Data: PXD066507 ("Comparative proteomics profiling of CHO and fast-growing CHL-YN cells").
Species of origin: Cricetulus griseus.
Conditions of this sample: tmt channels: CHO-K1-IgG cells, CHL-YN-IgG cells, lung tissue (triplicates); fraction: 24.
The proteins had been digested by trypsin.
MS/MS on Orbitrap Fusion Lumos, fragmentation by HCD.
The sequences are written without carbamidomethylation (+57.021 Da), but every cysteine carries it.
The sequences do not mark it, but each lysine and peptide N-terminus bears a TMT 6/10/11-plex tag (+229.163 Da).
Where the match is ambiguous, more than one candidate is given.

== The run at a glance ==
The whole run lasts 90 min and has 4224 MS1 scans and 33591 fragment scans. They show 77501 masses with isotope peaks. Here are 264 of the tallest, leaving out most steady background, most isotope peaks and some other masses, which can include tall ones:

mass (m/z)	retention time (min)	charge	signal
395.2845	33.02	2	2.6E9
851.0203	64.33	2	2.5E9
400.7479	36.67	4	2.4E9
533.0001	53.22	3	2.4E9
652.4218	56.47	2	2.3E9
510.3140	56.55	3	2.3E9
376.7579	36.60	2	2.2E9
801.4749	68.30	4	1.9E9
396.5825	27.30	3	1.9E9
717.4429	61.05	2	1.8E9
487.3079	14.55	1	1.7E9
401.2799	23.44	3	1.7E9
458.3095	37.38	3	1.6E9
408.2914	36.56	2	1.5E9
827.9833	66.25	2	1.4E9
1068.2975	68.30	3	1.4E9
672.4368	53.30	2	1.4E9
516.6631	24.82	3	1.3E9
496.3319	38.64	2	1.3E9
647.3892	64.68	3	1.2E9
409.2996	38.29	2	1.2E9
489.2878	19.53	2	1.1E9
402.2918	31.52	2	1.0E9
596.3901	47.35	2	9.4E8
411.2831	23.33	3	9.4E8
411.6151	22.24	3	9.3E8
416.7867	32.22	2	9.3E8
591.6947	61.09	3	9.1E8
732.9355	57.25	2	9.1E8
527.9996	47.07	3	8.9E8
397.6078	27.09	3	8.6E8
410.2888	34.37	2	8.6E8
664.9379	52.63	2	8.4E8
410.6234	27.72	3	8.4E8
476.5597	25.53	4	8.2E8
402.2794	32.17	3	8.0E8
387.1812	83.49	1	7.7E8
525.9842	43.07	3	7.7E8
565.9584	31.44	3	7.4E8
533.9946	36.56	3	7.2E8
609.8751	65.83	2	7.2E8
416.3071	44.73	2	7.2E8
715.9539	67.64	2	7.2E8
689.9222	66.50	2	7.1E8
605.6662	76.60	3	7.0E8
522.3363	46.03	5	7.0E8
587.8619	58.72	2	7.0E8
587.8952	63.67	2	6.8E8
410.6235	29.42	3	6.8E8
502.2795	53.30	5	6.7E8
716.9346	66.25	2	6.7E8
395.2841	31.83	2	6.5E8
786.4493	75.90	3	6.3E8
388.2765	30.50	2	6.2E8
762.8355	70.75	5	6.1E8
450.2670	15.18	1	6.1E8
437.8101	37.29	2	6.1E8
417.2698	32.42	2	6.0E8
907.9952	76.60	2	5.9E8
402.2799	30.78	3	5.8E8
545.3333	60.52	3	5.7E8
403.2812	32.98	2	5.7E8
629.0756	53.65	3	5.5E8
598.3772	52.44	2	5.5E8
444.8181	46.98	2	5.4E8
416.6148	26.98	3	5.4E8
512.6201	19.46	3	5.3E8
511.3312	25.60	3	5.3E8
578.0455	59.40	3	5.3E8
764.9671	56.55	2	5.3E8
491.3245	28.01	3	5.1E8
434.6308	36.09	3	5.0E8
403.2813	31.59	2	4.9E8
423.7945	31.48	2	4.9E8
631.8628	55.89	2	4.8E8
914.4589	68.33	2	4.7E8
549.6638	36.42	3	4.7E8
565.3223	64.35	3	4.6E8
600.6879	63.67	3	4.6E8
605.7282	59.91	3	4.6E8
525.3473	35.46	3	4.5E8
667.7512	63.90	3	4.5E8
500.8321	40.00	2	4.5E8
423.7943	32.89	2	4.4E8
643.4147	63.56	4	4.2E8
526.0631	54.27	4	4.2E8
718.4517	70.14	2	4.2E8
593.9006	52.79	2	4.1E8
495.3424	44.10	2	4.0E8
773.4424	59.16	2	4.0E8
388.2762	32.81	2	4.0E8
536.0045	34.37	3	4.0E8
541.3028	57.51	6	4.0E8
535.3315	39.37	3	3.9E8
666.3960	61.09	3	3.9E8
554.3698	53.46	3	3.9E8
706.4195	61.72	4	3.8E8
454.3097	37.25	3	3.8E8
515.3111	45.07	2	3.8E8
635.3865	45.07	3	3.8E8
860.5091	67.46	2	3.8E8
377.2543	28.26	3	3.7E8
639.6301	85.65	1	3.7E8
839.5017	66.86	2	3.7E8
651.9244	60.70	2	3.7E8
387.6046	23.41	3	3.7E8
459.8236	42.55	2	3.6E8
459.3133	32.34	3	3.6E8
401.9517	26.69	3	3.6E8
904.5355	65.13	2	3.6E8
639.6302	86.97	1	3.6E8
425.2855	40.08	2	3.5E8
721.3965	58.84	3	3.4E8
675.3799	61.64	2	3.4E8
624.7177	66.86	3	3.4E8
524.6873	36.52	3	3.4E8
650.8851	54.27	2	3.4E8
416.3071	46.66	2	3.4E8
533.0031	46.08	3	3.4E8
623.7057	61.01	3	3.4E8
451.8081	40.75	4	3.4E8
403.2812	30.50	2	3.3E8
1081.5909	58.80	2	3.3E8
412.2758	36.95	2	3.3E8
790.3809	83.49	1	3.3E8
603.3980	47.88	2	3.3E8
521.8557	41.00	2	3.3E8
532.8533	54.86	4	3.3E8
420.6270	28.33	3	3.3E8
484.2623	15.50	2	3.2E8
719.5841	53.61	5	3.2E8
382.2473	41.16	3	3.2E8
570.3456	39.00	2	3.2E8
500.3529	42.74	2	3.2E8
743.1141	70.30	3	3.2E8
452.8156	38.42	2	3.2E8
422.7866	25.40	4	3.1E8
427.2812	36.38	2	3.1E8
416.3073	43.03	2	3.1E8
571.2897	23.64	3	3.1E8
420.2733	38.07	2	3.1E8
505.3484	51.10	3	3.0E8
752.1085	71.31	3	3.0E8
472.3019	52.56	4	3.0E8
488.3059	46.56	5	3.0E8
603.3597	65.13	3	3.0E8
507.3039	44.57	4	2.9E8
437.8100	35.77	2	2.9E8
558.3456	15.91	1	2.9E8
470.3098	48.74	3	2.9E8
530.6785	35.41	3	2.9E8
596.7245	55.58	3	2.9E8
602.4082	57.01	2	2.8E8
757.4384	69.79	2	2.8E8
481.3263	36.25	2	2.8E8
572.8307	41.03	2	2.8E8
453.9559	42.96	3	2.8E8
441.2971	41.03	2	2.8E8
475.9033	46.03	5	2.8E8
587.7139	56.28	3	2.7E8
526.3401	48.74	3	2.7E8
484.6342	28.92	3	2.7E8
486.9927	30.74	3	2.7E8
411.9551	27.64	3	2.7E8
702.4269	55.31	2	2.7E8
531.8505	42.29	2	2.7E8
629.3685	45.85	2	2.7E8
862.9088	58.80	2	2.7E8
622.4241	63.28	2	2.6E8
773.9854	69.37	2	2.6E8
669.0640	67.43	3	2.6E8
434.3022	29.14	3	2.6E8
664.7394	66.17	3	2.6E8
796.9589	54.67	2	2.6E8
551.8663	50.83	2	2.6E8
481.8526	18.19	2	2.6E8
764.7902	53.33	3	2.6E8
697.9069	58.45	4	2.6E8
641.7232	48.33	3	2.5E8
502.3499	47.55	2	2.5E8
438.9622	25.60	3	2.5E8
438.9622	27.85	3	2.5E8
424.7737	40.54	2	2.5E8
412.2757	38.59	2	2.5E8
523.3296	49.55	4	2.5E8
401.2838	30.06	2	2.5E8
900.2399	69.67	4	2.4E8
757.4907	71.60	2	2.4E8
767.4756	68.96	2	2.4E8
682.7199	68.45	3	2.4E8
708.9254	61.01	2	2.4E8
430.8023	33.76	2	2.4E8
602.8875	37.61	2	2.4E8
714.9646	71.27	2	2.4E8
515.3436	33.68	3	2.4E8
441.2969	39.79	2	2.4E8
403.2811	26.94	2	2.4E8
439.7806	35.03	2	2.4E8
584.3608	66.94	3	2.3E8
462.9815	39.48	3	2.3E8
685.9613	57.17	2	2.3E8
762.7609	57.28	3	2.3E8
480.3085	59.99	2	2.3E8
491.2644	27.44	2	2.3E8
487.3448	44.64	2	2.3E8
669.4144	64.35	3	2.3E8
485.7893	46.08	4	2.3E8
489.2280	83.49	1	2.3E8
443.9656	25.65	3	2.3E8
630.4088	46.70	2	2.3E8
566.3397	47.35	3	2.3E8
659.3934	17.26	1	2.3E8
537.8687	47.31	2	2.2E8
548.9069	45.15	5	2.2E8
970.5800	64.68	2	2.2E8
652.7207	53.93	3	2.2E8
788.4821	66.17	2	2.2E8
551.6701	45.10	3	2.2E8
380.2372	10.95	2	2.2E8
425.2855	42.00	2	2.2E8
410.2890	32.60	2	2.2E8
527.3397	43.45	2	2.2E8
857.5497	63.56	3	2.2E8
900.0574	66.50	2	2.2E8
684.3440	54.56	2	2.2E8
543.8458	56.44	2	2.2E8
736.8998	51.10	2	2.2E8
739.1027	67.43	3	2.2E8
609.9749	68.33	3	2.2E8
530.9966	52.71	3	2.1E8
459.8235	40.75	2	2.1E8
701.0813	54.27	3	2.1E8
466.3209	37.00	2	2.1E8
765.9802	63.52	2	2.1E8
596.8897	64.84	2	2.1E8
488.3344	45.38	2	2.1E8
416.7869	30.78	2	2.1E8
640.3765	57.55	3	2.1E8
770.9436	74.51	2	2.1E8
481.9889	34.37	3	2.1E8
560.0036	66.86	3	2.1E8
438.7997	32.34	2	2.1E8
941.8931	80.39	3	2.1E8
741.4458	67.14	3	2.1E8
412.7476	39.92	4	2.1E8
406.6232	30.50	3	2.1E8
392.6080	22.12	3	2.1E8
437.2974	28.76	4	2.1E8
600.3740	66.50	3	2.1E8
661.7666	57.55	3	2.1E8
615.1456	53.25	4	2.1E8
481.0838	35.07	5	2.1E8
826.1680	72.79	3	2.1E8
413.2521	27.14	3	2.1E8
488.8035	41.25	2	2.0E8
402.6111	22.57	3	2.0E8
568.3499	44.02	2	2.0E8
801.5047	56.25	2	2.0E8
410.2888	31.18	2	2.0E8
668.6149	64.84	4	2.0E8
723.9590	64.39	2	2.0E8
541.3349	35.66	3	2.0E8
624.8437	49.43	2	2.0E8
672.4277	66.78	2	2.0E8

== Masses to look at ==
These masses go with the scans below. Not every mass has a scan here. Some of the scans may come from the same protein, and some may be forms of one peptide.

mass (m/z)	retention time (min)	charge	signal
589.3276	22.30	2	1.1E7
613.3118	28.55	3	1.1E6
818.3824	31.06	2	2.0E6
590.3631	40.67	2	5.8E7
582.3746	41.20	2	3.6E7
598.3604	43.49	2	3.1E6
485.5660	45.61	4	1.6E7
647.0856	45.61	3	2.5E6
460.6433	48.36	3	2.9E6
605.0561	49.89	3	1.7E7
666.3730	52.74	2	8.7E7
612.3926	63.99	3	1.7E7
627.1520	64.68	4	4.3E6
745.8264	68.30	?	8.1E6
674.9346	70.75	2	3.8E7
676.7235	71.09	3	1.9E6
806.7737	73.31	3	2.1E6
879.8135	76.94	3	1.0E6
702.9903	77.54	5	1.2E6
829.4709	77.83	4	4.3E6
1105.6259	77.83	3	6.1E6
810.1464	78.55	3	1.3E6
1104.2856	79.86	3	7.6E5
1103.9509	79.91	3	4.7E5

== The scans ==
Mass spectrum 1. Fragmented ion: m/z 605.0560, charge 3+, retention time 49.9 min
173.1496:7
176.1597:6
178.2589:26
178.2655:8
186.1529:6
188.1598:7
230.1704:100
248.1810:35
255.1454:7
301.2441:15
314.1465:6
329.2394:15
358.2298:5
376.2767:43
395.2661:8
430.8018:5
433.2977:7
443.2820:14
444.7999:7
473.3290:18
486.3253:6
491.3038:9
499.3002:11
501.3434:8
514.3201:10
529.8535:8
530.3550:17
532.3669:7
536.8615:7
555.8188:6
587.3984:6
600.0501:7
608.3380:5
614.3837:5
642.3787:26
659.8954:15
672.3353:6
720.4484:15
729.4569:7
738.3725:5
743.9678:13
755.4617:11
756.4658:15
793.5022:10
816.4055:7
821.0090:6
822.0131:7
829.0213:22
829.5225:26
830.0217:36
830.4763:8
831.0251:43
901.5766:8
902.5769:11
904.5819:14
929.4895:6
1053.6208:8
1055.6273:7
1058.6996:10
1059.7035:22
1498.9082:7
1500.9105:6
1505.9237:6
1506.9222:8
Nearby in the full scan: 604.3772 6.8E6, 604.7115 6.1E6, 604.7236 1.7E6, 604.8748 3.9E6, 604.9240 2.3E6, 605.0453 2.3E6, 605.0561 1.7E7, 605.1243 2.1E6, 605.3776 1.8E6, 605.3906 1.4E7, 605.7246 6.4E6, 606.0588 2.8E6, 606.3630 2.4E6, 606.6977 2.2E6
Explained peaks: 376.2767 = y1, 491.3038 = y2, 1058.6996 = y5, 529.8535 = y5 2+, 329.2394 = b1, 443.2820 = b2, 514.3201 = b3, 642.3787 = b4, 755.4617 = b5, 301.2441 = a1, 486.3253 = a3, 614.3837 = a4, 230.1704 = cleaved tag
Potential peptides:
1) VNAQLPLKDK (prob. 99%)
Protein: Dephospho-CoA kinase domain-containing protein (Dcakd, G3HLM0)

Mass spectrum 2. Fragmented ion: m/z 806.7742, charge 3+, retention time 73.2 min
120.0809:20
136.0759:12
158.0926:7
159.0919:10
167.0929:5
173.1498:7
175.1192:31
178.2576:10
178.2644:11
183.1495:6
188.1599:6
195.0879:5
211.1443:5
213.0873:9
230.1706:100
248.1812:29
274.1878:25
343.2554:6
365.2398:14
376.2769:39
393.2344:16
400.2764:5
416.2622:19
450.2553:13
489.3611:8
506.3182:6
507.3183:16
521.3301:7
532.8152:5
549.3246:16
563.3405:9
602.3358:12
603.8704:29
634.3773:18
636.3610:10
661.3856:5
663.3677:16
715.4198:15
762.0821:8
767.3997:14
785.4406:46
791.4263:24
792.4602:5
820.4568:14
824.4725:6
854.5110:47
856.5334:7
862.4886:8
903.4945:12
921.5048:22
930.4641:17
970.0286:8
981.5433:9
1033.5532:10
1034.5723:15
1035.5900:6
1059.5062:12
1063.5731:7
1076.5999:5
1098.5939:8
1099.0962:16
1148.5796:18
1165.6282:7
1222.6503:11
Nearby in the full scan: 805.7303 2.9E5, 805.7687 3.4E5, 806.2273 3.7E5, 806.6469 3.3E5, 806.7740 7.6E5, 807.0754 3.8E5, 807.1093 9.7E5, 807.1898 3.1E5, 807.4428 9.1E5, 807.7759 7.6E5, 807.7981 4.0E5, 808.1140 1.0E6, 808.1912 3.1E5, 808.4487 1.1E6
Explained peaks: 175.1192 = y1, 416.2622 = y4, 854.5110 = y8, 393.2344 = b1, 450.2553 = b2, 549.3246 = b3, 663.3677 = b4, 791.4263 = b5, 1033.5532 = b7, 1148.5796 = b8, 158.0926 = y1-NH3, 365.2398 = a1, 521.3301 = a3, 785.4406 = parent-CH4SO 3+, 136.0759 = imm. Y, 230.1706 = cleaved tag
Potential peptides:
1) YGVNQLEDM(ox)LRPLVEAGLR (prob. 99%)
Protein: Delta-aminolevulinic acid dehydratase (Alad, G3HHZ9)

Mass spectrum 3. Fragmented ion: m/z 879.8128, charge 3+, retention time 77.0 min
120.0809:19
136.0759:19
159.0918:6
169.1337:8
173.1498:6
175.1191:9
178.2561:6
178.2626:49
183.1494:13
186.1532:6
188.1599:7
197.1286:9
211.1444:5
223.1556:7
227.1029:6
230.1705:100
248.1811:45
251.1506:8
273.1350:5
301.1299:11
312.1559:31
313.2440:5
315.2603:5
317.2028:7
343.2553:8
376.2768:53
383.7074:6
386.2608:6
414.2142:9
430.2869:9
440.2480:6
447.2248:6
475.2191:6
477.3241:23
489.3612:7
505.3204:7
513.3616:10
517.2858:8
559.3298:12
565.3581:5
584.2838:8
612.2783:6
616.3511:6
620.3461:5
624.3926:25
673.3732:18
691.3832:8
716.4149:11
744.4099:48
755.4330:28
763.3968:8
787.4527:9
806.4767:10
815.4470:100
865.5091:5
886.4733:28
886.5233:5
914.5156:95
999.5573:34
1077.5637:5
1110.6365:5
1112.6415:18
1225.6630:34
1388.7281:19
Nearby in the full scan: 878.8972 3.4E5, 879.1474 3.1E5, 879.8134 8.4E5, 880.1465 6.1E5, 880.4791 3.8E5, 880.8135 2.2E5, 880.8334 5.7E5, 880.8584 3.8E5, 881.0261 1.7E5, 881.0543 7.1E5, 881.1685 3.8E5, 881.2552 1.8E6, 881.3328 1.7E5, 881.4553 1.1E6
Explained peaks: 376.2768 = y1, 477.3241 = y2, 624.3926 = y3, 755.4330 = y4, 886.4733 = y5, 999.5573 = y6, 1112.6415 = y7, 317.2028 = b1, 430.2869 = b2, 559.3298 = b3, 616.3511 = b4, 673.3732 = b5, 744.4099 = b6, 815.4470 = b7, 914.5156 = b8, 1110.6365 = b10, 1225.6630 = b11, 1388.7281 = b12, 763.3968 = b13 2+, 716.4149 = a6, 787.4527 = a7, 886.5233 = a8, 169.1337 = int. VP-CO, 197.1286 = int. VP, 223.1556 = int. HL-CO, 251.1506 = int. HL, 273.1350 = int. YH-CO, 301.1299 = int. YH, 312.1559 = int. PVD, 414.2142 = int. YHL, 475.2191 = int. PVDY, 612.2783 = int. PVDYH, 120.0809 = imm. F, 136.0759 = imm. Y, 230.1705 = cleaved tag
Potential peptides:
1) SLEGGAAVPVDYHLLMMFTK (prob. 99%)
Protein: Xyloside xylosyltransferase 1 (Xxylt1, A0A8C2LDB0)

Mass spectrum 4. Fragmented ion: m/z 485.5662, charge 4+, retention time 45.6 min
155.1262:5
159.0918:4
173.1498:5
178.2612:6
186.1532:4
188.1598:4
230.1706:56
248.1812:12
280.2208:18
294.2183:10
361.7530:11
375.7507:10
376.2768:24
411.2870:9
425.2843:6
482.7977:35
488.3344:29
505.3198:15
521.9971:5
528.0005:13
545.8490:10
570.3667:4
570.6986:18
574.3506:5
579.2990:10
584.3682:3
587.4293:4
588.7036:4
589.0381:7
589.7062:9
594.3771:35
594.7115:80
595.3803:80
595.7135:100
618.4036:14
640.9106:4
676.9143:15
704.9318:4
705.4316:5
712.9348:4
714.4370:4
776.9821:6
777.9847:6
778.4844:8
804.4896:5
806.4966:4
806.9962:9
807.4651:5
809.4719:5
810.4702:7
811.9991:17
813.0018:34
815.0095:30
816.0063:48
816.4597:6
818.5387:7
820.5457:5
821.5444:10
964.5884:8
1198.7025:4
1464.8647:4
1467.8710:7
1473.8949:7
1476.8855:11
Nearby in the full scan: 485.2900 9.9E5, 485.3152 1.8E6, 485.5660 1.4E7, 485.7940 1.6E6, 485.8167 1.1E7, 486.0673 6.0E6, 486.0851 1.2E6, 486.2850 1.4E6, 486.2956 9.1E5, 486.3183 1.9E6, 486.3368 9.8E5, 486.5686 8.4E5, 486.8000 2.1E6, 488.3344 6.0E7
Explained peaks: 376.2768 = y1, 505.3198 = y2, 618.4036 = y3, 488.3344 = y4 2+, 545.8490 = y5 2+, 595.3803 = y6 2+, 676.9143 = y7 2+, 587.4293 = b1, 294.2183 = b1 2+, 375.7507 = b2 2+, 425.2843 = b3 2+, 964.5884 = b4, 482.7977 = b4 2+, 521.9971 = b7 3+, 230.1706 = cleaved tag
Potential peptides:
1) KYVDKLEK (prob. 99%)
Protein: Ubiquitin carboxyl-terminal hydrolase (Usp5, A0A8C2QCW6)

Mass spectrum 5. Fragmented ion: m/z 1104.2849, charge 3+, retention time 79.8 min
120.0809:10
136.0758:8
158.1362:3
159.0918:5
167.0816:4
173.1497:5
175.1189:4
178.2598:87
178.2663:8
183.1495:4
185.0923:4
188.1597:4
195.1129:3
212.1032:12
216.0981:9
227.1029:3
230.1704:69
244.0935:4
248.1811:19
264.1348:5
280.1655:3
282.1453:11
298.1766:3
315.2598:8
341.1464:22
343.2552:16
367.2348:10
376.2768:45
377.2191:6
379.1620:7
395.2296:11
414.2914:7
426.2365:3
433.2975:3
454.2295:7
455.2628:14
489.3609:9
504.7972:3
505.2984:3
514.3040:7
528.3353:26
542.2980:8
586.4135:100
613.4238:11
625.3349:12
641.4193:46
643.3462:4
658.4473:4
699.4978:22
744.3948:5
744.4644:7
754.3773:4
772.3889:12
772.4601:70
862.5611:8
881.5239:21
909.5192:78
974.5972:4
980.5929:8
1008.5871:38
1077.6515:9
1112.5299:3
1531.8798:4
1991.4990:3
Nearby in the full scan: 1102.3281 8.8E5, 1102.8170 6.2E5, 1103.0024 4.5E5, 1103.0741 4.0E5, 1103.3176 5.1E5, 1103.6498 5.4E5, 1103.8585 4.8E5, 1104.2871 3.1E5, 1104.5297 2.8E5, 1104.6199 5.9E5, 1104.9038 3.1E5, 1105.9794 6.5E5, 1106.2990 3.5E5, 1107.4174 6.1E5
Explained peaks: 376.2768 = y1, 489.3609 = y2, 586.4135 = y3, 699.4978 = y4, 862.5611 = y5, 1077.6515 = y7, 343.2552 = b1, 414.2914 = b2, 528.3353 = b3, 641.4193 = b4, 772.4601 = b5, 909.5192 = b6, 455.2628 = b6 2+, 1008.5871 = b7, 504.7972 = b7 2+, 1531.8798 = b12-H2O, 315.2598 = a1, 613.4238 = a4, 744.4644 = a5, 881.5239 = a6, 980.5929 = a7, 167.0816 = int. PS-H2O, 185.0923 = int. PS, 195.1129 = int. PP, 212.1032 = int. PN, 216.0981 = int. SQ, 227.1029 = int. EP, 244.0935 = int. NE, 264.1348 = int. PPS-H2O, 280.1655 = int. PSL-H2O, 282.1453 = int. PPS, 298.1766 = int. PSL, 341.1464 = int. EPN, 379.1620 = int. SQY, 395.2296 = int. PPSL, 454.2295 = int. PNEI, 542.2980 = int. PPSLF, 643.3462 = int. PPSLFT, 120.0809 = imm. F, 136.0758 = imm. Y, 230.1704 = cleaved tag, 505.2984 = b7 2+ 13C
Potential peptides:
1) IANLMHVPPSLFTEPNEISQYLPIK selected as M+1 (prob. 98%)
Protein: TIP41-like protein (Tiprl, A0A3L7HK70)

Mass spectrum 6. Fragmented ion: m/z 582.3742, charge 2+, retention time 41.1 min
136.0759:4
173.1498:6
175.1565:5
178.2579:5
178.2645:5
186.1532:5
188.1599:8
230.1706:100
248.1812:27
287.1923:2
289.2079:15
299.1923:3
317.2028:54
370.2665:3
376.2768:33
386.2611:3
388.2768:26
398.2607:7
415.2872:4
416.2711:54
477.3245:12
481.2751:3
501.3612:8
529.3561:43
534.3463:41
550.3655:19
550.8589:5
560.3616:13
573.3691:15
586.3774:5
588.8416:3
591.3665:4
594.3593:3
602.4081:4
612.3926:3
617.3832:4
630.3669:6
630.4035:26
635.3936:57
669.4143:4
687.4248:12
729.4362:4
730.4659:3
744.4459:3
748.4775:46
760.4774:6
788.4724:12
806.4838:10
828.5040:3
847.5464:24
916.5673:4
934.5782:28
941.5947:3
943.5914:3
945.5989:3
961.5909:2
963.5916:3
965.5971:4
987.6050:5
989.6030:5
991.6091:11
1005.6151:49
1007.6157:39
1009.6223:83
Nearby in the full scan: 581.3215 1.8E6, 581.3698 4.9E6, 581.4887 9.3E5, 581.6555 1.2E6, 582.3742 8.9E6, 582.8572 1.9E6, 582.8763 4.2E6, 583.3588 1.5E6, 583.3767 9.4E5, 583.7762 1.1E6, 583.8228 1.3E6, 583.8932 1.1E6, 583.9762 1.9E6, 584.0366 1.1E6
Explained peaks: 376.2768 = y1, 477.3245 = y2, 534.3463 = y3, 635.3936 = y4, 748.4775 = y5, 847.5464 = y6, 317.2028 = b1, 416.2711 = b2, 529.3561 = b3, 630.4035 = b4, 687.4248 = b5, 788.4724 = b6, 617.3832 = y4-H2O, 730.4659 = y5-H2O, 398.2607 = b2-H2O, 612.3926 = b4-H2O, 669.4143 = b5-H2O, 289.2079 = a1, 388.2768 = a2, 501.3612 = a3, 602.4081 = a4, 760.4774 = a6, 573.3691 = parent-H2O 2+, 230.1706 = cleaved tag
Potential peptides:
1) SVLTGTK (prob. 98%)
Protein: Perilipin-4 (Plin4, A0A3L7HKZ8)

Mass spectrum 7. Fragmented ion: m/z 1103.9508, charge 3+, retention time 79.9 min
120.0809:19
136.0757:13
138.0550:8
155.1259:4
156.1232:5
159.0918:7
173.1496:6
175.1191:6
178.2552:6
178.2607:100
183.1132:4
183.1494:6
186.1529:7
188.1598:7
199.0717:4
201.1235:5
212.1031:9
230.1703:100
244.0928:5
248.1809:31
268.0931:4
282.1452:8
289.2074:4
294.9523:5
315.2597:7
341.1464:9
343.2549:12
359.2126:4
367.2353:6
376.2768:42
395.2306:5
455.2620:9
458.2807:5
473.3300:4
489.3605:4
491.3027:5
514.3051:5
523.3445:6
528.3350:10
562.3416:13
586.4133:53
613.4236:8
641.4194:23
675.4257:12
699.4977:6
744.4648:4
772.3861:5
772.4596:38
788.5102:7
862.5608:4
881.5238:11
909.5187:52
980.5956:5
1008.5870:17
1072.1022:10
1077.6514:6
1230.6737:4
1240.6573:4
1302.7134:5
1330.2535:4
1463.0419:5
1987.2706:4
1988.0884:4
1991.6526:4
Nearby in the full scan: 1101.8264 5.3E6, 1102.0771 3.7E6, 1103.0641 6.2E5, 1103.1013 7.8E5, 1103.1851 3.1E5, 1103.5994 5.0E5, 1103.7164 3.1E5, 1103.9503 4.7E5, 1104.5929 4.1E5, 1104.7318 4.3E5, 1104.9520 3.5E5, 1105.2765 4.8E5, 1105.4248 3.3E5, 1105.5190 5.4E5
Explained peaks: 376.2768 = y1, 489.3605 = y2, 586.4133 = y3, 699.4977 = y4, 862.5608 = y5, 1077.6514 = y7, 343.2549 = b1, 528.3350 = b3, 641.4194 = b4, 772.4596 = b5, 909.5187 = b6, 455.2620 = b6 2+, 1008.5870 = b7, 315.2597 = a1, 613.4236 = a4, 744.4648 = a5, 881.5238 = a6, 980.5956 = a7, 282.1452 = int. PPS, 341.1464 = int. EPN, 395.2306 = int. PPSL, 120.0809 = imm. F, 136.0757 = imm. Y, 230.1703 = cleaved tag
Potential peptides:
1) IANLMHVPPSLFTEPNEISQYLPIK (prob. 99%)
Protein: TIP41-like protein (Tiprl, A0A3L7HK70)

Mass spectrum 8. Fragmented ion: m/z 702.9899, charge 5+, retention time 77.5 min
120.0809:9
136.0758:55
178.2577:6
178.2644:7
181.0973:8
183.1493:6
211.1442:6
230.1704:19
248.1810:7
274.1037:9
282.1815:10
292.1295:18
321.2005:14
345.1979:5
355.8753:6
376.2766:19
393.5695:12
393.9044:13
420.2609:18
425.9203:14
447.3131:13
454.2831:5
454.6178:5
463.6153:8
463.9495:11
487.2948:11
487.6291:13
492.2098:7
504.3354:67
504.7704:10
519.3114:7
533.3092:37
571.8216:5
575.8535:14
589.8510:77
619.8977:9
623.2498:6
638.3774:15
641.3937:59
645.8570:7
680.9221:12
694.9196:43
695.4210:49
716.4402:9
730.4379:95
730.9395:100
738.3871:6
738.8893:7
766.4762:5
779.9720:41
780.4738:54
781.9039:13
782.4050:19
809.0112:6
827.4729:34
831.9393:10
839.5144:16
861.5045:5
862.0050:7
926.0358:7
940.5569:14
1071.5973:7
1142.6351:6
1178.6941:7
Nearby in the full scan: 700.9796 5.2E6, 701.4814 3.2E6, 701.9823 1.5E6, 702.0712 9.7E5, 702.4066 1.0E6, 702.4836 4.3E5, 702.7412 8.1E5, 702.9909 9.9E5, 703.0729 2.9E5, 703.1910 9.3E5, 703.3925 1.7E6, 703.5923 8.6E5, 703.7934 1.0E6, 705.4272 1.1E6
Explained peaks: 376.2766 = y1, 447.3131 = y2, 504.3354 = y3, 641.3937 = y4, 321.2005 = y4 2+, 827.4729 = y5, 940.5569 = y6, 1071.5973 = y7, 1142.6351 = y8, 571.8216 = y8 2+, 738.3871 = y11 2+, 781.9039 = y12 2+, 345.1979 = b1, 839.5144 = b3, 420.2609 = b3 2+, 533.3092 = b5 2+, 355.8753 = b5 3+, 1178.6941 = b6, 589.8510 = b6 2+, 393.5695 = b6 3+, 638.3774 = b7 2+, 425.9203 = b7 3+, 694.9196 = b8 2+, 463.6153 = b8 3+, 730.4379 = b9 2+, 487.2948 = b9 3+, 779.9720 = b10 2+, 861.5045 = b11 2+, 183.1493 = int. LP-CO, 211.1442 = int. LP, 274.1037 = int. SGE, 282.1815 = int. PLA, 292.1295 = int. YQ, 120.0809 = imm. F, 136.0758 = imm. Y, 230.1704 = cleaved tag, 393.9044 = b6 3+ 13C, 463.9495 = b8 3+ 13C, 487.6291 = b9 3+ 13C, 695.4210 = b8 2+ 13C, 730.9395 = b9 2+ 13C, 738.8893 = y11 2+ 13C, 780.4738 = b10 2+ 13C, 782.4050 = y12 2+ 13C, 862.0050 = b11 2+ 13C
Potential peptides:
1) DKHPELPLAVYQVSGEFAMLWHGAK (prob. 99%)
Protein: Delta-aminolevulinic acid dehydratase (Alad, G3HHZ9)

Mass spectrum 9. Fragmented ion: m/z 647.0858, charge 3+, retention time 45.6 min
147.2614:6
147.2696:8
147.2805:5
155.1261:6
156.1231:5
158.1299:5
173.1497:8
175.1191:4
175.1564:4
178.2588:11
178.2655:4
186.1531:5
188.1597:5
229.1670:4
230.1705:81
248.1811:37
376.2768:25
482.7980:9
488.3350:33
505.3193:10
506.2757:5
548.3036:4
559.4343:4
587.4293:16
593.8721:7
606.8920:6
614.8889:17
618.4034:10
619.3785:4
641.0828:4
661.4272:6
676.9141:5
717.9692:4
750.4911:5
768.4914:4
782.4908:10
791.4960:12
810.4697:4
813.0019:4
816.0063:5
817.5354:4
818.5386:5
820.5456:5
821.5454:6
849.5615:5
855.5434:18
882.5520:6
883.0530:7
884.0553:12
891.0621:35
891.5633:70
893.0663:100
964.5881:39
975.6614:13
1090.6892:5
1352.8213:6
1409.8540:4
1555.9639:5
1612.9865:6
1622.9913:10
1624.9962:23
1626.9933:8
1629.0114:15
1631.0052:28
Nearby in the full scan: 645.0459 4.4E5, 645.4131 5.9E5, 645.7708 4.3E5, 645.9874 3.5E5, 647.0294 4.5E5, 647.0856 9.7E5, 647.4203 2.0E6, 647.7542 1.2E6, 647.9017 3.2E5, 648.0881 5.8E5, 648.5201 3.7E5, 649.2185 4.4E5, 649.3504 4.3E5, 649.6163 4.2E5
Same neutral mass as scan 4, in a different charge state and at about the same time. The peaks in common include scan 4's b1, b4, b4 2+, y1, y2, y3, y4 2+ and y7 2+.
Explained peaks: 376.2768 = y1, 505.3193 = y2, 618.4034 = y3, 975.6614 = y4, 488.3350 = y4 2+, 1090.6892 = y5, 1352.8213 = y7, 676.9141 = y7 2+, 587.4293 = b1, 750.4911 = b2, 849.5615 = b3, 964.5881 = b4, 482.7980 = b4 2+, 661.4272 = b5 2+, 717.9692 = b6 2+, 782.4908 = b7 2+, 559.4343 = a1, 641.0828 = parent-H2O 3+, 230.1705 = cleaved tag
Potential peptides:
1) KYVDKLEK (prob. 99%)
Protein: Ubiquitin carboxyl-terminal hydrolase (Usp5, A0A8C2QCW6)

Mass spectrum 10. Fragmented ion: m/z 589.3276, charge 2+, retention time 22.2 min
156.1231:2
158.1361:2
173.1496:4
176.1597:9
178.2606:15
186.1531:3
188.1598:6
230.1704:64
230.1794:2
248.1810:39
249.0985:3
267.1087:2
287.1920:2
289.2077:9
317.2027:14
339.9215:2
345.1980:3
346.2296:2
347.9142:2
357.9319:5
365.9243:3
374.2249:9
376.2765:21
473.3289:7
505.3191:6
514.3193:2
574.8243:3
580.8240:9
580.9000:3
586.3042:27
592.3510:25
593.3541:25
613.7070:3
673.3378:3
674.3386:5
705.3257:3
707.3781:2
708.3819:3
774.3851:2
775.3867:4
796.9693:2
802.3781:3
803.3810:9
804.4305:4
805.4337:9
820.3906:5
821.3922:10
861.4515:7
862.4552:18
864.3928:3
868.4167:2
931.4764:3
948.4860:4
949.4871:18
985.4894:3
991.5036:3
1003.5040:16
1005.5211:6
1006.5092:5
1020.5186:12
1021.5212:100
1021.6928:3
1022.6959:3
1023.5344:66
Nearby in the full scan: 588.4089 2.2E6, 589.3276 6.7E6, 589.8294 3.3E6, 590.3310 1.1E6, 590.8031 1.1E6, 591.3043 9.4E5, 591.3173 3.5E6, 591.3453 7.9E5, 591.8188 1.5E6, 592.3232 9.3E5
Explained peaks: 376.2765 = y1, 505.3191 = y2, 592.3510 = y3, 707.3781 = y4, 804.4305 = y5, 861.4515 = y6, 317.2027 = b1, 374.2249 = b2, 586.3042 = b4, 673.3378 = b5, 802.3781 = b6, 289.2077 = a1, 346.2296 = a2, 774.3851 = a6, 230.1704 = cleaved tag
Potential peptides:
1) SGPDSEK (prob. 90%)
Protein: Serpin B10 (Serpinb10, A0A9J7K7K6)

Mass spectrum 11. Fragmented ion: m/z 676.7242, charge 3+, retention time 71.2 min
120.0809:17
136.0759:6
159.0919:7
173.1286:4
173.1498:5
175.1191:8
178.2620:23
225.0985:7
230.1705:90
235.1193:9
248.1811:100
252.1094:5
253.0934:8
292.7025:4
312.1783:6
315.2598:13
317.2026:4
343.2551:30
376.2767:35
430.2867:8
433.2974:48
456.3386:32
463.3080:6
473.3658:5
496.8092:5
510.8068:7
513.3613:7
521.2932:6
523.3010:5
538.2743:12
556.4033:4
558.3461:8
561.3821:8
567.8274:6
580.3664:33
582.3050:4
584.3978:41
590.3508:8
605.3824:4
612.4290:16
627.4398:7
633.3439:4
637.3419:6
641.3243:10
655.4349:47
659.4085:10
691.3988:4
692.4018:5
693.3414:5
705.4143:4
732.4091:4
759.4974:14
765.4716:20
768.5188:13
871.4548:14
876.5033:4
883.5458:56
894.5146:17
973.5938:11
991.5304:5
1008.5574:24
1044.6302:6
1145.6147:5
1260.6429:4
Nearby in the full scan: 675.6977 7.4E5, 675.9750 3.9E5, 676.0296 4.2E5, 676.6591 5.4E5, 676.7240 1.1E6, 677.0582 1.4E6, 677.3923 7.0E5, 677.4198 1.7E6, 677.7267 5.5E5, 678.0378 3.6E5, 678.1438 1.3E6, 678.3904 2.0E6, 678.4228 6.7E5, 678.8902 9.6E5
Explained peaks: 175.1191 = y1, 312.1783 = y2, 538.2743 = y4, 637.3419 = y5, 871.4548 = y7, 343.2551 = b1, 456.3386 = b2, 513.3613 = b3, 612.4290 = b4, 759.4974 = b5, 973.5938 = b7, 1044.6302 = b8, 315.2598 = a1, 120.0809 = imm. F, 230.1705 = cleaved tag
Potential peptides:
1) IIGVFVDALPHVPEHR (prob. 99%)
Protein: HEAT repeat-containing protein 1 (Heatr1, A0A8C2MP98)

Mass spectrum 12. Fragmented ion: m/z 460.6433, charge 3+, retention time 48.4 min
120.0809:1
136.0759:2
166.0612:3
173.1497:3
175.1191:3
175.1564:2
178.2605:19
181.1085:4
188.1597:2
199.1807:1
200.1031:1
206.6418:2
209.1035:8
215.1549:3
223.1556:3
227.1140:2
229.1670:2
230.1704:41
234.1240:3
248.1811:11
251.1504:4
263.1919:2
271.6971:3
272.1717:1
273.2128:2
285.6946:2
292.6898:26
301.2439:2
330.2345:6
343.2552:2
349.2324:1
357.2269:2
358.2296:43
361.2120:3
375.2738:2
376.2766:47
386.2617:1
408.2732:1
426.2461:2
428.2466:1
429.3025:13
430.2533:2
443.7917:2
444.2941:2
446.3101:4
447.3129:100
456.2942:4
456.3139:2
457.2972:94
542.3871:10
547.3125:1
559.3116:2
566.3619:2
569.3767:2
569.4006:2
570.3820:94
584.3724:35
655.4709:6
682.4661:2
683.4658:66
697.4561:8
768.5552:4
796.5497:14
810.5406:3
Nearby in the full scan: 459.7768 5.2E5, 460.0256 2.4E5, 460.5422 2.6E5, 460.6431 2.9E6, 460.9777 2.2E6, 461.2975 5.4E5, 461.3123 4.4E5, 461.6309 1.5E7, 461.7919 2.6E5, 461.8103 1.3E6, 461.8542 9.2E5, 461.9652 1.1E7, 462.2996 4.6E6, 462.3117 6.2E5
Explained peaks: 376.2766 = y1, 447.3129 = y2, 584.3724 = y3, 292.6898 = y3 2+, 697.4561 = y4, 349.2324 = y4 2+, 810.5406 = y5, 358.2296 = b1, 457.2972 = b2, 570.3820 = b3, 683.4658 = b4, 796.5497 = b5, 566.3619 = y3-H2O, 330.2345 = a1, 429.3025 = a2, 542.3871 = a3, 655.4709 = a4, 768.5552 = a5, 181.1085 = int. HA-CO, 209.1035 = int. HA, 223.1556 = int. LH-CO, 251.1504 = int. LH, 230.1704 = cleaved tag
Potential peptides:
1) QVILLHAK (prob. 99%)
Protein: Dephospho-CoA kinase domain-containing protein (Dcakd, G3HLM0)

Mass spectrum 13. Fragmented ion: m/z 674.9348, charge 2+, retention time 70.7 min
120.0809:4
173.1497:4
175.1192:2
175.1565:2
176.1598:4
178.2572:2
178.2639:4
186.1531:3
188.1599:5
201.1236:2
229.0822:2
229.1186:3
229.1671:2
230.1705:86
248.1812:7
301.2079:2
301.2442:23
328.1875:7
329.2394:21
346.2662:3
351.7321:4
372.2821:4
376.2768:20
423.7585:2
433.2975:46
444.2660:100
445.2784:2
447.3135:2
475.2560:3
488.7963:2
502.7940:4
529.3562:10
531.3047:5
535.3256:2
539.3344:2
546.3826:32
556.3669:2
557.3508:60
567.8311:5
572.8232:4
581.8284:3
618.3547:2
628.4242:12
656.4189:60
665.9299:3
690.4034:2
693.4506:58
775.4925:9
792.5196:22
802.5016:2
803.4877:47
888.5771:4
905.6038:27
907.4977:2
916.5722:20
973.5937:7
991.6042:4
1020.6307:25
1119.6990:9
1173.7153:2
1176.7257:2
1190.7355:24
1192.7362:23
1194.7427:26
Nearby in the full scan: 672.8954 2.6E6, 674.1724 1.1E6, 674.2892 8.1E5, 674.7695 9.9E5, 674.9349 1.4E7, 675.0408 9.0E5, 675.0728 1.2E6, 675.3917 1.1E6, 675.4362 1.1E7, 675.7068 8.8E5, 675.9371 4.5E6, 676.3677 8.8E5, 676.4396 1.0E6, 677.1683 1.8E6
Explained peaks: 376.2768 = y1, 433.2975 = y2, 546.3826 = y3, 693.4506 = y4, 792.5196 = y5, 905.6038 = y6, 1020.6307 = y7, 329.2394 = b1, 444.2660 = b2, 557.3508 = b3, 656.4189 = b4, 803.4877 = b5, 916.5722 = b6, 973.5937 = b7, 775.4925 = y5-NH3, 888.5771 = y6-NH3, 539.3344 = b3-H2O, 301.2442 = a1, 529.3562 = a3, 628.4242 = a4, 665.9299 = parent-H2O 2+, 201.1236 = int. DL-CO, 229.1186 = int. DL, 328.1875 = int. DLV, 475.2560 = int. DLVF, 120.0809 = imm. F, 230.1705 = cleaved tag
Potential peptides:
1) VDLVFLGK (prob. 99%)
Protein: Electron transfer flavoprotein subunit beta (Etfb, G3IDB9)

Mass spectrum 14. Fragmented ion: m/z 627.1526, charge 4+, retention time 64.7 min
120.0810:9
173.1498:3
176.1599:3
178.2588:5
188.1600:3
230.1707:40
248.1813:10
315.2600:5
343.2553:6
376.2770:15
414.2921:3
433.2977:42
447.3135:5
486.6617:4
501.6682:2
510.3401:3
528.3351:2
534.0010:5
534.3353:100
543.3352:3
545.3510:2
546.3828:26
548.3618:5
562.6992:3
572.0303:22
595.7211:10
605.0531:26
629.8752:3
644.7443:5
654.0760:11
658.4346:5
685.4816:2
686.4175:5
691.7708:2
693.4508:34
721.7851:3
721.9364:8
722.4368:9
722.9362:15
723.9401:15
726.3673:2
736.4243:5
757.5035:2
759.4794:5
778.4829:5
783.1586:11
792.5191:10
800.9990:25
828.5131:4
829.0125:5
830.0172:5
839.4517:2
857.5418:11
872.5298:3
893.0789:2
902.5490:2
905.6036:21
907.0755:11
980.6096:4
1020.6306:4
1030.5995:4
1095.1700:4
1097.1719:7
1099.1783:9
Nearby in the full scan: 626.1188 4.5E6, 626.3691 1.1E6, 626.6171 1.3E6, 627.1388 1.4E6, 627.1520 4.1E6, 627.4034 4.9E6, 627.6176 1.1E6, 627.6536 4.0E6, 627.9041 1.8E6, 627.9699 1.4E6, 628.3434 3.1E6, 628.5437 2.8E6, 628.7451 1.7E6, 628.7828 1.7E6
Compared with scan 13, the neutral mass is about 1156.73 Da heavier. The peaks in common include that scan's y1, y2, y3, y4, y5, y6 and y7.
Explained peaks: 376.2770 = y1, 433.2977 = y2, 546.3828 = y3, 693.4508 = y4, 792.5191 = y5, 905.6036 = y6, 1020.6306 = y7, 721.7851 = y13 3+, 343.2553 = b1, 414.2921 = b2, 543.3352 = b3, 800.9990 = b8 2+, 534.3353 = b8 3+, 857.5418 = b9 2+, 572.0303 = b9 3+, 907.0755 = b10 2+, 605.0531 = b10 3+, 980.6096 = b11 2+, 654.0760 = b11 3+, 691.7708 = b12 3+, 315.2600 = a1, 120.0810 = imm. F, 230.1707 = cleaved tag
Potential peptides:
1) LAEKEKVDLVFLGK (prob. 99%)
Protein: Electron transfer flavoprotein subunit beta (Etfb, G3IDB9)

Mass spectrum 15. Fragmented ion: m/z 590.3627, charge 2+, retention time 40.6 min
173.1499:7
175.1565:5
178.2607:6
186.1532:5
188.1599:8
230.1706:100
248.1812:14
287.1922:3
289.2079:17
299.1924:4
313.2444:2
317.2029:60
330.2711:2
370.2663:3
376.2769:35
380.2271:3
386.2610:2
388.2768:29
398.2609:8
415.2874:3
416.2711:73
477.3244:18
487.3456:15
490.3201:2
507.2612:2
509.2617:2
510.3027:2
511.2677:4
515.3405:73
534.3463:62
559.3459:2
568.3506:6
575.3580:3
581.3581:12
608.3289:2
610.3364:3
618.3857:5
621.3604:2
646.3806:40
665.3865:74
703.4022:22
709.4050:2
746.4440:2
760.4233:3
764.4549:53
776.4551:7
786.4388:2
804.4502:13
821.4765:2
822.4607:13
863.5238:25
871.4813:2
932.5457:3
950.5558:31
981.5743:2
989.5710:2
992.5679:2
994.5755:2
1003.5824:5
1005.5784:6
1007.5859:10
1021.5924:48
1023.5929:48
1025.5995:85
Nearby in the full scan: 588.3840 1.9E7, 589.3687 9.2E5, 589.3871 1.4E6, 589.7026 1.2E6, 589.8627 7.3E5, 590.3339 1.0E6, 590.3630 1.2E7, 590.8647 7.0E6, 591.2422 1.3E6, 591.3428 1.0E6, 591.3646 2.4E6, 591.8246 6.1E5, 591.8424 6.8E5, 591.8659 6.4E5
Explained peaks: 376.2769 = y1, 477.3244 = y2, 534.3463 = y3, 665.3865 = y4, 764.4549 = y5, 863.5238 = y6, 317.2029 = b1, 416.2711 = b2, 515.3405 = b3, 646.3806 = b4, 703.4022 = b5, 804.4502 = b6, 746.4440 = y5-H2O, 398.2609 = b2-H2O, 786.4388 = b6-H2O, 289.2079 = a1, 388.2768 = a2, 487.3456 = a3, 618.3857 = a4, 776.4551 = a6, 581.3581 = parent-H2O 2+, 230.1706 = cleaved tag
Potential peptides:
1) SVVMGTK (prob. 99%)
Protein: Perilipin-4 (Plin4, A0A3L7HKZ8)

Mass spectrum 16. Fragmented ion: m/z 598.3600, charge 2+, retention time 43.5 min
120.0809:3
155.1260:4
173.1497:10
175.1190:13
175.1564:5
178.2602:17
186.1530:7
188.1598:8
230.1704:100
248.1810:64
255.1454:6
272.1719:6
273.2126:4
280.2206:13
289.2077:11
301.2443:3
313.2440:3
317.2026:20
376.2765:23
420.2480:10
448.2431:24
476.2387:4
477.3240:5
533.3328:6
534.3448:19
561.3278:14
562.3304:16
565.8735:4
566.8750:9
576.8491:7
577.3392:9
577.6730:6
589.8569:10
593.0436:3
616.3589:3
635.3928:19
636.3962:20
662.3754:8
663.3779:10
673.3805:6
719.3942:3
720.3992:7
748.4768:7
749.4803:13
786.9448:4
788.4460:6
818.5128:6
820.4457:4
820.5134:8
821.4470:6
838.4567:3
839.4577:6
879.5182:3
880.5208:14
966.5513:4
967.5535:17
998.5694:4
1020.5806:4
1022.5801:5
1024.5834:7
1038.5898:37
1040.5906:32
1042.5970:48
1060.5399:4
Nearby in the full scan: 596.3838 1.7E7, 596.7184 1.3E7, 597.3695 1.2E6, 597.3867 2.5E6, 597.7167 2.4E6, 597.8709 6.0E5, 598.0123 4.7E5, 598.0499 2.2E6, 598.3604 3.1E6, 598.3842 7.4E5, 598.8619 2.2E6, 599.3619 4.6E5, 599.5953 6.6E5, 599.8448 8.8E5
Explained peaks: 376.2765 = y1, 477.3240 = y2, 534.3448 = y3, 635.3928 = y4, 748.4768 = y5, 879.5182 = y6, 317.2026 = b1, 448.2431 = b2, 561.3278 = b3, 662.3754 = b4, 719.3942 = b5, 820.4457 = b6, 289.2077 = a1, 420.2480 = a2, 533.3328 = a3, 230.1704 = cleaved tag
Potential peptides:
1) SMLTGTK (prob. 99%)
Protein: Perilipin-4 (Plin4, A0A3L7HKZ8)

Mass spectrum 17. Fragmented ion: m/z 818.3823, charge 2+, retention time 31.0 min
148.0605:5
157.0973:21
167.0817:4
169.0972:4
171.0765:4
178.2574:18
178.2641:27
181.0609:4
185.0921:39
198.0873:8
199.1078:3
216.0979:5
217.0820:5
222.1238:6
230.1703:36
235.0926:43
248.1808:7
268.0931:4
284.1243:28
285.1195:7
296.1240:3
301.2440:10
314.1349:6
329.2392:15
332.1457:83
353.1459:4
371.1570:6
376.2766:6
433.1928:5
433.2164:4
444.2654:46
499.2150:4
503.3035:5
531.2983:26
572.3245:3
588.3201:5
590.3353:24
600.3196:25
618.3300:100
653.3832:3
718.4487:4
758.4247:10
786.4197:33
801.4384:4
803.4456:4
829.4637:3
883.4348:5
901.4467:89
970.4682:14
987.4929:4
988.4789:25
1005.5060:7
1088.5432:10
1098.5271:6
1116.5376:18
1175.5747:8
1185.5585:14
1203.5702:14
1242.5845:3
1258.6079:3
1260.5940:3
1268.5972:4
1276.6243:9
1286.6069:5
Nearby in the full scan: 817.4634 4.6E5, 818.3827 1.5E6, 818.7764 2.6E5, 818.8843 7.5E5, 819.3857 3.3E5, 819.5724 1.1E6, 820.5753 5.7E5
Explained peaks: 148.0605 = y1, 235.0926 = y2, 332.1457 = y3, 433.1928 = y4, 329.2392 = b1, 444.2654 = b2, 531.2983 = b3, 618.3300 = b4, 786.4197 = b6, 901.4467 = b7, 988.4789 = b8, 1116.5376 = b9, 1203.5702 = b10, 217.0820 = y2-H2O, 314.1349 = y3-H2O, 600.3196 = b4-H2O, 883.4348 = b7-H2O, 970.4682 = b8-H2O, 1098.5271 = b9-H2O, 1185.5585 = b10-H2O, 1286.6069 = b11-H2O, 301.2440 = a1, 503.3035 = a3, 590.3353 = a4, 758.4247 = a6, 1088.5432 = a9, 1175.5747 = a10, 157.0973 = int. SP-CO, 167.0817 = int. SP-H2O, 169.0972 = int. PA, 185.0921 = int. SP, 198.0873 = int. SQ-H2O, 199.1078 = int. TP, 216.0979 = int. SQ, 284.1243 = int. PAD, 371.1570 = int. SPAD, 499.2150 = int. PADSQ, 230.1703 = cleaved tag
Potential peptides:
1) VDSSPADSQSTPSE (prob. 99%)
Protein: TIP41-like protein (Tiprl, A0A3L7HK70)

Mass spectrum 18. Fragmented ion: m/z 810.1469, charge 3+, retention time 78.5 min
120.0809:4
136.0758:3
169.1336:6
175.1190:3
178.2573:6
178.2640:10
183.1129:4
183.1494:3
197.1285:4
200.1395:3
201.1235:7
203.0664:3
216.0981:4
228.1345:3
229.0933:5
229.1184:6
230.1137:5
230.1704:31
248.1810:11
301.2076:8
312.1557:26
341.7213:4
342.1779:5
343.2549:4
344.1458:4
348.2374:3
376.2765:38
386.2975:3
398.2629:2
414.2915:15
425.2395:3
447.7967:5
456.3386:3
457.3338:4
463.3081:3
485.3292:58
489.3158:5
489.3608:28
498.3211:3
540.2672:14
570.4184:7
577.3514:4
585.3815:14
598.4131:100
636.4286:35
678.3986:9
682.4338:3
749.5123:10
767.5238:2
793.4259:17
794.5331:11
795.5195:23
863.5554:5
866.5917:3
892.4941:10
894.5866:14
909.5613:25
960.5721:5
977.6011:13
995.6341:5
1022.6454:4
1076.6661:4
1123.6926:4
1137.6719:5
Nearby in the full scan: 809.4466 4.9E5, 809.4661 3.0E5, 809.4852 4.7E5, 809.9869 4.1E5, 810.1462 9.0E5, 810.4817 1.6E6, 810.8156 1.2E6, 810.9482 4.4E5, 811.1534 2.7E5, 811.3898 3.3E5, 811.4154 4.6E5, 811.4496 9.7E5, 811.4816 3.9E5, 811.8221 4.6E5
Explained peaks: 376.2765 = y1, 489.3608 = y2, 636.4286 = y3, 749.5123 = y4, 863.5554 = y5, 977.6011 = y6, 1076.6661 = y7, 301.2076 = b1, 414.2915 = b2, 485.3292 = b3, 598.4131 = b4, 794.5331 = b6, 909.5613 = b7, 1022.6454 = b8, 1137.6719 = b9, 960.5721 = y6-NH3, 386.2975 = a2, 457.3338 = a3, 570.4184 = a4, 169.1336 = int. PV-CO, 197.1285 = int. PV, 200.1395 = int. QV-CO, 201.1235 = int. DL-CO, 203.0664 = int. DS, 216.0981 = int. SQ, 228.1345 = int. QV, 229.0933 = int. NN, 229.1184 = int. DL, 312.1557 = int. PVD, 342.1779 = int. QVN, 344.1458 = int. DLD, 425.2395 = int. IPVD, 540.2672 = int. PVDLD, 120.0809 = imm. F, 230.1704 = cleaved tag
Potential peptides:
1) AIAIPVDLDSQVNNLFLK (prob. 99%)
Protein: Inositol 1,4,5-trisphosphate receptor (Itpr1, A0A9J7H4X9)

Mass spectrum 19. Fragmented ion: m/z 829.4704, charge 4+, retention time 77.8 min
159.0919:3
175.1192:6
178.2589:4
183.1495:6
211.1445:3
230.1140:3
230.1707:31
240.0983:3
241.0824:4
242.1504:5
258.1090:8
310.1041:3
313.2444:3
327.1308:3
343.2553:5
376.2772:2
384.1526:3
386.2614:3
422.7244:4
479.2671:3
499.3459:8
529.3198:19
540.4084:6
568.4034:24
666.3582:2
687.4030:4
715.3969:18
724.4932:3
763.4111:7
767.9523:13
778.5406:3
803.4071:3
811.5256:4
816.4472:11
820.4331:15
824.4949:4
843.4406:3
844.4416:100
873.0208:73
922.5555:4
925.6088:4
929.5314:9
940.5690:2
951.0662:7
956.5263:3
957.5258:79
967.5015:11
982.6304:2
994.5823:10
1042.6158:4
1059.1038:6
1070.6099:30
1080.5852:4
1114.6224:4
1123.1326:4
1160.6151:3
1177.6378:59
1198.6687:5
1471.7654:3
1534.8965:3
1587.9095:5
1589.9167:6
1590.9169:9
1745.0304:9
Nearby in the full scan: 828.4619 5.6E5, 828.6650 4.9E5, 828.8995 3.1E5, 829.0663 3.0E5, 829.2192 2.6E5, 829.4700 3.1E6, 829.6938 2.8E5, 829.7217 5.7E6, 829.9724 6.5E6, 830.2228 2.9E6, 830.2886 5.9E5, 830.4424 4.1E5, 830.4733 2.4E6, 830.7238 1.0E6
Explained peaks: 175.1192 = y1, 666.3582 = y6, 763.4111 = y7, 820.4331 = y8, 967.5015 = y9, 1080.5852 = y10, 1177.6378 = y11, 1534.8965 = y12, 767.9523 = y12 2+, 824.4949 = y13 2+, 1745.0304 = y14, 873.0208 = y14 2+, 922.5555 = y15 2+, 951.0662 = y16 2+, 994.5823 = y17 2+, 1059.1038 = y18 2+, 1123.1326 = y19 2+, 343.2553 = b1, 529.3198 = b3, 715.3969 = b4, 844.4416 = b5, 957.5258 = b6, 1070.6099 = b7, 1198.6687 = b8, 1471.7654 = b11, 803.4071 = y8-NH3, 1160.6151 = y11-NH3, 1114.6224 = y19-NH3 2+, 687.4030 = a4, 816.4472 = a5, 929.5314 = a6, 1042.6158 = a7, 183.1495 = int. PL-CO, 211.1445 = int. PL, 230.1140 = int. QE-CO, 240.0983 = int. QE-H2O, 242.1504 = int. IQ, 258.1090 = int. QE, 568.4034 = int. PLK, 778.5406 = int. PLKPL, 925.6088 = int. PLKPLF, 159.0919 = imm. W, 230.1707 = cleaved tag
Potential peptides:
1) IGEWELIQESGVPLKPLFGPGYTGIR (prob. 99%)
Protein: Ubiquitin carboxyl-terminal hydrolase (Usp5, A0A8C2QCW6)

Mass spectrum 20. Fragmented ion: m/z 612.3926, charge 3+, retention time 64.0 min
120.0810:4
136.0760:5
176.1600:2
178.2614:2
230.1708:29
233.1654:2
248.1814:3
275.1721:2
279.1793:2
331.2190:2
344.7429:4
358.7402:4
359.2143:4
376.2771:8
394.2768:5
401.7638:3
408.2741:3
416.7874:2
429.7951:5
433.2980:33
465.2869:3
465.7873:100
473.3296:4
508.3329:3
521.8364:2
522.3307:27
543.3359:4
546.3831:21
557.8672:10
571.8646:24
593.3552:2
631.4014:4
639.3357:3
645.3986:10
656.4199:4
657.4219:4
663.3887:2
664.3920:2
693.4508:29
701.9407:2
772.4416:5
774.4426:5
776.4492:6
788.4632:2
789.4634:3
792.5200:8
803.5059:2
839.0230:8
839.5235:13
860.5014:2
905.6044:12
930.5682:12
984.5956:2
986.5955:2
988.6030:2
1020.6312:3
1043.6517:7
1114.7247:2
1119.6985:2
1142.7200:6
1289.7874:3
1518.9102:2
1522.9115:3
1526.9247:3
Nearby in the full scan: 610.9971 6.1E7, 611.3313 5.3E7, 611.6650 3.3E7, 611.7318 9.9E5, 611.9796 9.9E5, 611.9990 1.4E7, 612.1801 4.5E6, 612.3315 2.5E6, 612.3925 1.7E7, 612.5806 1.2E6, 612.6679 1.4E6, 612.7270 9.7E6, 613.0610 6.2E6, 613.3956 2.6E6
Against scan 13, this peptide measures about 486.30 Da heavier. Shared peaks include that scan's y1, y2, y3, y4, y5, y6 and y7. Shifted by that mass: scan 13's b2 to 930.5682 (b4 here), b3 to 1043.6517 (b5 here), b4 to 1142.7200 (b6 here), b5 to 1289.7874 (b7 here).
Explained peaks: 376.2771 = y1, 433.2980 = y2, 546.3831 = y3, 693.4508 = y4, 792.5200 = y5, 905.6044 = y6, 1020.6312 = y7, 1119.6985 = y8, 359.2143 = b1, 358.7402 = b2 2+, 408.2741 = b3 2+, 930.5682 = b4, 465.7873 = b4 2+, 1043.6517 = b5, 522.3307 = b5 2+, 1142.7200 = b6, 571.8646 = b6 2+, 1289.7874 = b7, 645.3986 = b7 2+, 701.9407 = b8 2+, 331.2190 = a1, 1114.7247 = a6, 120.0810 = imm. F, 230.1708 = cleaved tag
Potential peptides:
1) EKVDLVFLGK (prob. 99%)
Protein: Electron transfer flavoprotein subunit beta (Etfb, G3IDB9)

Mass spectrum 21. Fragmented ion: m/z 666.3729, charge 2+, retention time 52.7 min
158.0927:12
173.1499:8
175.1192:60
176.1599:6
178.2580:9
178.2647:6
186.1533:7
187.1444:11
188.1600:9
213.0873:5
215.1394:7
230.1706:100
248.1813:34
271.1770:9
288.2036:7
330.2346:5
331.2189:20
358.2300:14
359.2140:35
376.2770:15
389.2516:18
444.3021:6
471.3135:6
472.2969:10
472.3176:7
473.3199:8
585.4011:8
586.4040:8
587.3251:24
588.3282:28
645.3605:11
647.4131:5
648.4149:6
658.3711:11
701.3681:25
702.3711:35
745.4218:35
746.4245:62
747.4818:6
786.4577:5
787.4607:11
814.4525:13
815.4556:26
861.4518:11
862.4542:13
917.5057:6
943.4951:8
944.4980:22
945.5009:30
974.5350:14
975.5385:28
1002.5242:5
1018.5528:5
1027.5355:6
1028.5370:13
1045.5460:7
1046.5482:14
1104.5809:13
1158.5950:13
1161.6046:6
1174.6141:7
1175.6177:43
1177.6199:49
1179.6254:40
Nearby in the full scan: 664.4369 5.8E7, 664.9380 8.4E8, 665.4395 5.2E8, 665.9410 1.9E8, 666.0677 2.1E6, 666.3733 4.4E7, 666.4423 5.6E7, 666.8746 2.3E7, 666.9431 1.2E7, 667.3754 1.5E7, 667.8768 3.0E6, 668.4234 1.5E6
Explained peaks: 175.1192 = y1, 288.2036 = y2, 389.2516 = y3, 745.4218 = y7, 359.2140 = b1, 472.2969 = b2, 587.3251 = b3, 701.3681 = b5, 814.4525 = b6, 943.4951 = b7, 158.0927 = y1-NH3, 271.1770 = y2-NH3, 331.2189 = a1, 444.3021 = a2, 786.4577 = a6, 230.1706 = cleaved tag
Potential peptides:
1) EIDGGLETLR (prob. 99%)
Protein: Electron transfer flavoprotein subunit beta (Etfb, G3IDB9)

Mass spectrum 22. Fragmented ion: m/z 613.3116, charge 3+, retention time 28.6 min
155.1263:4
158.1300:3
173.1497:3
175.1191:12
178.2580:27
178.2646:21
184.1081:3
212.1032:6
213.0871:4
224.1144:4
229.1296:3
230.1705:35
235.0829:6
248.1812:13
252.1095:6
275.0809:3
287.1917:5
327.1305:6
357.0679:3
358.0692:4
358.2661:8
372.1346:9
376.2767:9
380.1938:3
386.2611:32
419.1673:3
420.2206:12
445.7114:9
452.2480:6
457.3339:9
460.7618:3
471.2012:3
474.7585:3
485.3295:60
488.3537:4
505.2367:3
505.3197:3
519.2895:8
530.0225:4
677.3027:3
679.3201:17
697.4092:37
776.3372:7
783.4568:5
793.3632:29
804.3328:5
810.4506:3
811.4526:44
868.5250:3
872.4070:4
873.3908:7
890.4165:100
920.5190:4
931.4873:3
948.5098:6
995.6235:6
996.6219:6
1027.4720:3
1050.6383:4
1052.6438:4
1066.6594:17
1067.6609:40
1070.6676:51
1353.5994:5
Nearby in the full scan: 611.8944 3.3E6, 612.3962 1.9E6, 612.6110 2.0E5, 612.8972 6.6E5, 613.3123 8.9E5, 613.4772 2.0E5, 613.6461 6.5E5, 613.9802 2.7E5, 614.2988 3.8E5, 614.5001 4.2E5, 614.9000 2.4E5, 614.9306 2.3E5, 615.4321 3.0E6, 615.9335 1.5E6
Explained peaks: 175.1191 = y1, 420.2206 = y4, 519.2895 = y5, 679.3201 = y6, 793.3632 = y7, 890.4165 = y8, 445.7114 = y8 2+, 1027.4720 = y9, 1353.5994 = y12, 677.3027 = y12 2+, 287.1917 = b1, 386.2611 = b2, 485.3295 = b3, 697.4092 = b5, 811.4526 = b6, 948.5098 = b7, 474.7585 = b7 2+, 229.1296 = y2-NH3, 776.3372 = y7-NH3, 872.4070 = y8-H2O, 873.3908 = y8-NH3, 505.2367 = y9-H2O 2+, 931.4873 = b7-NH3, 358.2661 = a2, 457.3339 = a3, 783.4568 = a6, 920.5190 = a7, 184.1081 = int. PN-CO, 212.1032 = int. PN, 213.0871 = int. PD, 224.1144 = int. NH-CO, 252.1095 = int. NH, 275.0809 = int. NC, 327.1305 = int. PDN, 372.1346 = int. PNC, 471.2012 = int. PNCV, 230.1705 = cleaved tag
Potential peptides:
1) GVVPDNHPNCVSSAR (prob. 99%)
Protein: 2-hydroxyacyl-CoA lyase 1 (Hacl1, A0A9J7F2L4)

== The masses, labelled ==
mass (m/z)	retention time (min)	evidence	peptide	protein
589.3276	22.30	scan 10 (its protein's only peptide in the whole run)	SGPDSEK	Serpinb10 (rests on one peptide)
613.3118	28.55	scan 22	GVVPDNHPNCVSSAR	Hacl1
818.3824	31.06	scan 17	VDSSPADSQSTPSE	Tiprl
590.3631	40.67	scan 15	SVVMGTK	Plin4
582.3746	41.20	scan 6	SVLTGTK	Plin4
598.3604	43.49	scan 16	SMLTGTK	Plin4
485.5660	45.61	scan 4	KYVDKLEK	Usp5
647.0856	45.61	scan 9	KYVDKLEK	Usp5
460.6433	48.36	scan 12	QVILLHAK	Dcakd
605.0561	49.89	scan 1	VNAQLPLKDK	Dcakd
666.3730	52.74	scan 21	EIDGGLETLR	Etfb
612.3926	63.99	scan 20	EKVDLVFLGK	Etfb
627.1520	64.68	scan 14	LAEKEKVDLVFLGK	Etfb
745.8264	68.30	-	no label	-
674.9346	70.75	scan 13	VDLVFLGK	Etfb
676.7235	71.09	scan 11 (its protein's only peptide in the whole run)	IIGVFVDALPHVPEHR	Heatr1 (rests on one peptide)
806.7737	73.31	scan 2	YGVNQLEDM(ox)LRPLVEAGLR	Alad
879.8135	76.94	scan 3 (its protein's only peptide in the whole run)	SLEGGAAVPVDYHLLMMFTK	Xxylt1 (rests on one peptide)
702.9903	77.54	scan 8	DKHPELPLAVYQVSGEFAMLWHGAK	Alad
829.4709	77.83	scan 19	IGEWELIQESGVPLKPLFGPGYTGIR	Usp5
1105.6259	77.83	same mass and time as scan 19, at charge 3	IGEWELIQESGVPLKPLFGPGYTGIR	Usp5
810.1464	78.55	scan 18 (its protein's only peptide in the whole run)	AIAIPVDLDSQVNNLFLK	Itpr1 (rests on one peptide)
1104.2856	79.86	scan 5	IANLMHVPPSLFTEPNEISQYLPIK selected as M+1	Tiprl
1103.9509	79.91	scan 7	IANLMHVPPSLFTEPNEISQYLPIK	Tiprl

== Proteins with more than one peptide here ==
- Scans 1 and 12: 2 peptides of Dephospho-CoA kinase domain-containing protein (Dcakd, G3HLM0). These scans cover residues 159-168 and 188-195 of its 231 residues.
- Scans 2 and 8: 2 peptides of Delta-aminolevulinic acid dehydratase (Alad, G3HHZ9). These scans cover residues 56-74 and 266-290 of its 330 residues.
- Scans 4, 9 and 19: 2 peptides of Ubiquitin carboxyl-terminal hydrolase (Usp5, A0A8C2QCW6). These scans cover residues 304-329 and 353-360 of its 858 residues.
- Scans 5, 7 and 17: 2 peptides of TIP41-like protein (Tiprl, A0A3L7HK70). These scans cover residues 221-245 and 258-271 of its 271 residues.
- Scans 6, 15 and 16: 3 peptides of Perilipin-4 (Plin4, A0A3L7HKZ8). These scans cover residues 159-165, 192-198 and 291-297 of its 1416 residues.
- Scans 13, 14, 20 and 21: 4 peptides of Electron transfer flavoprotein subunit beta (Etfb, G3IDB9). These scans cover residues 111-124 and 165-174 of its 255 residues.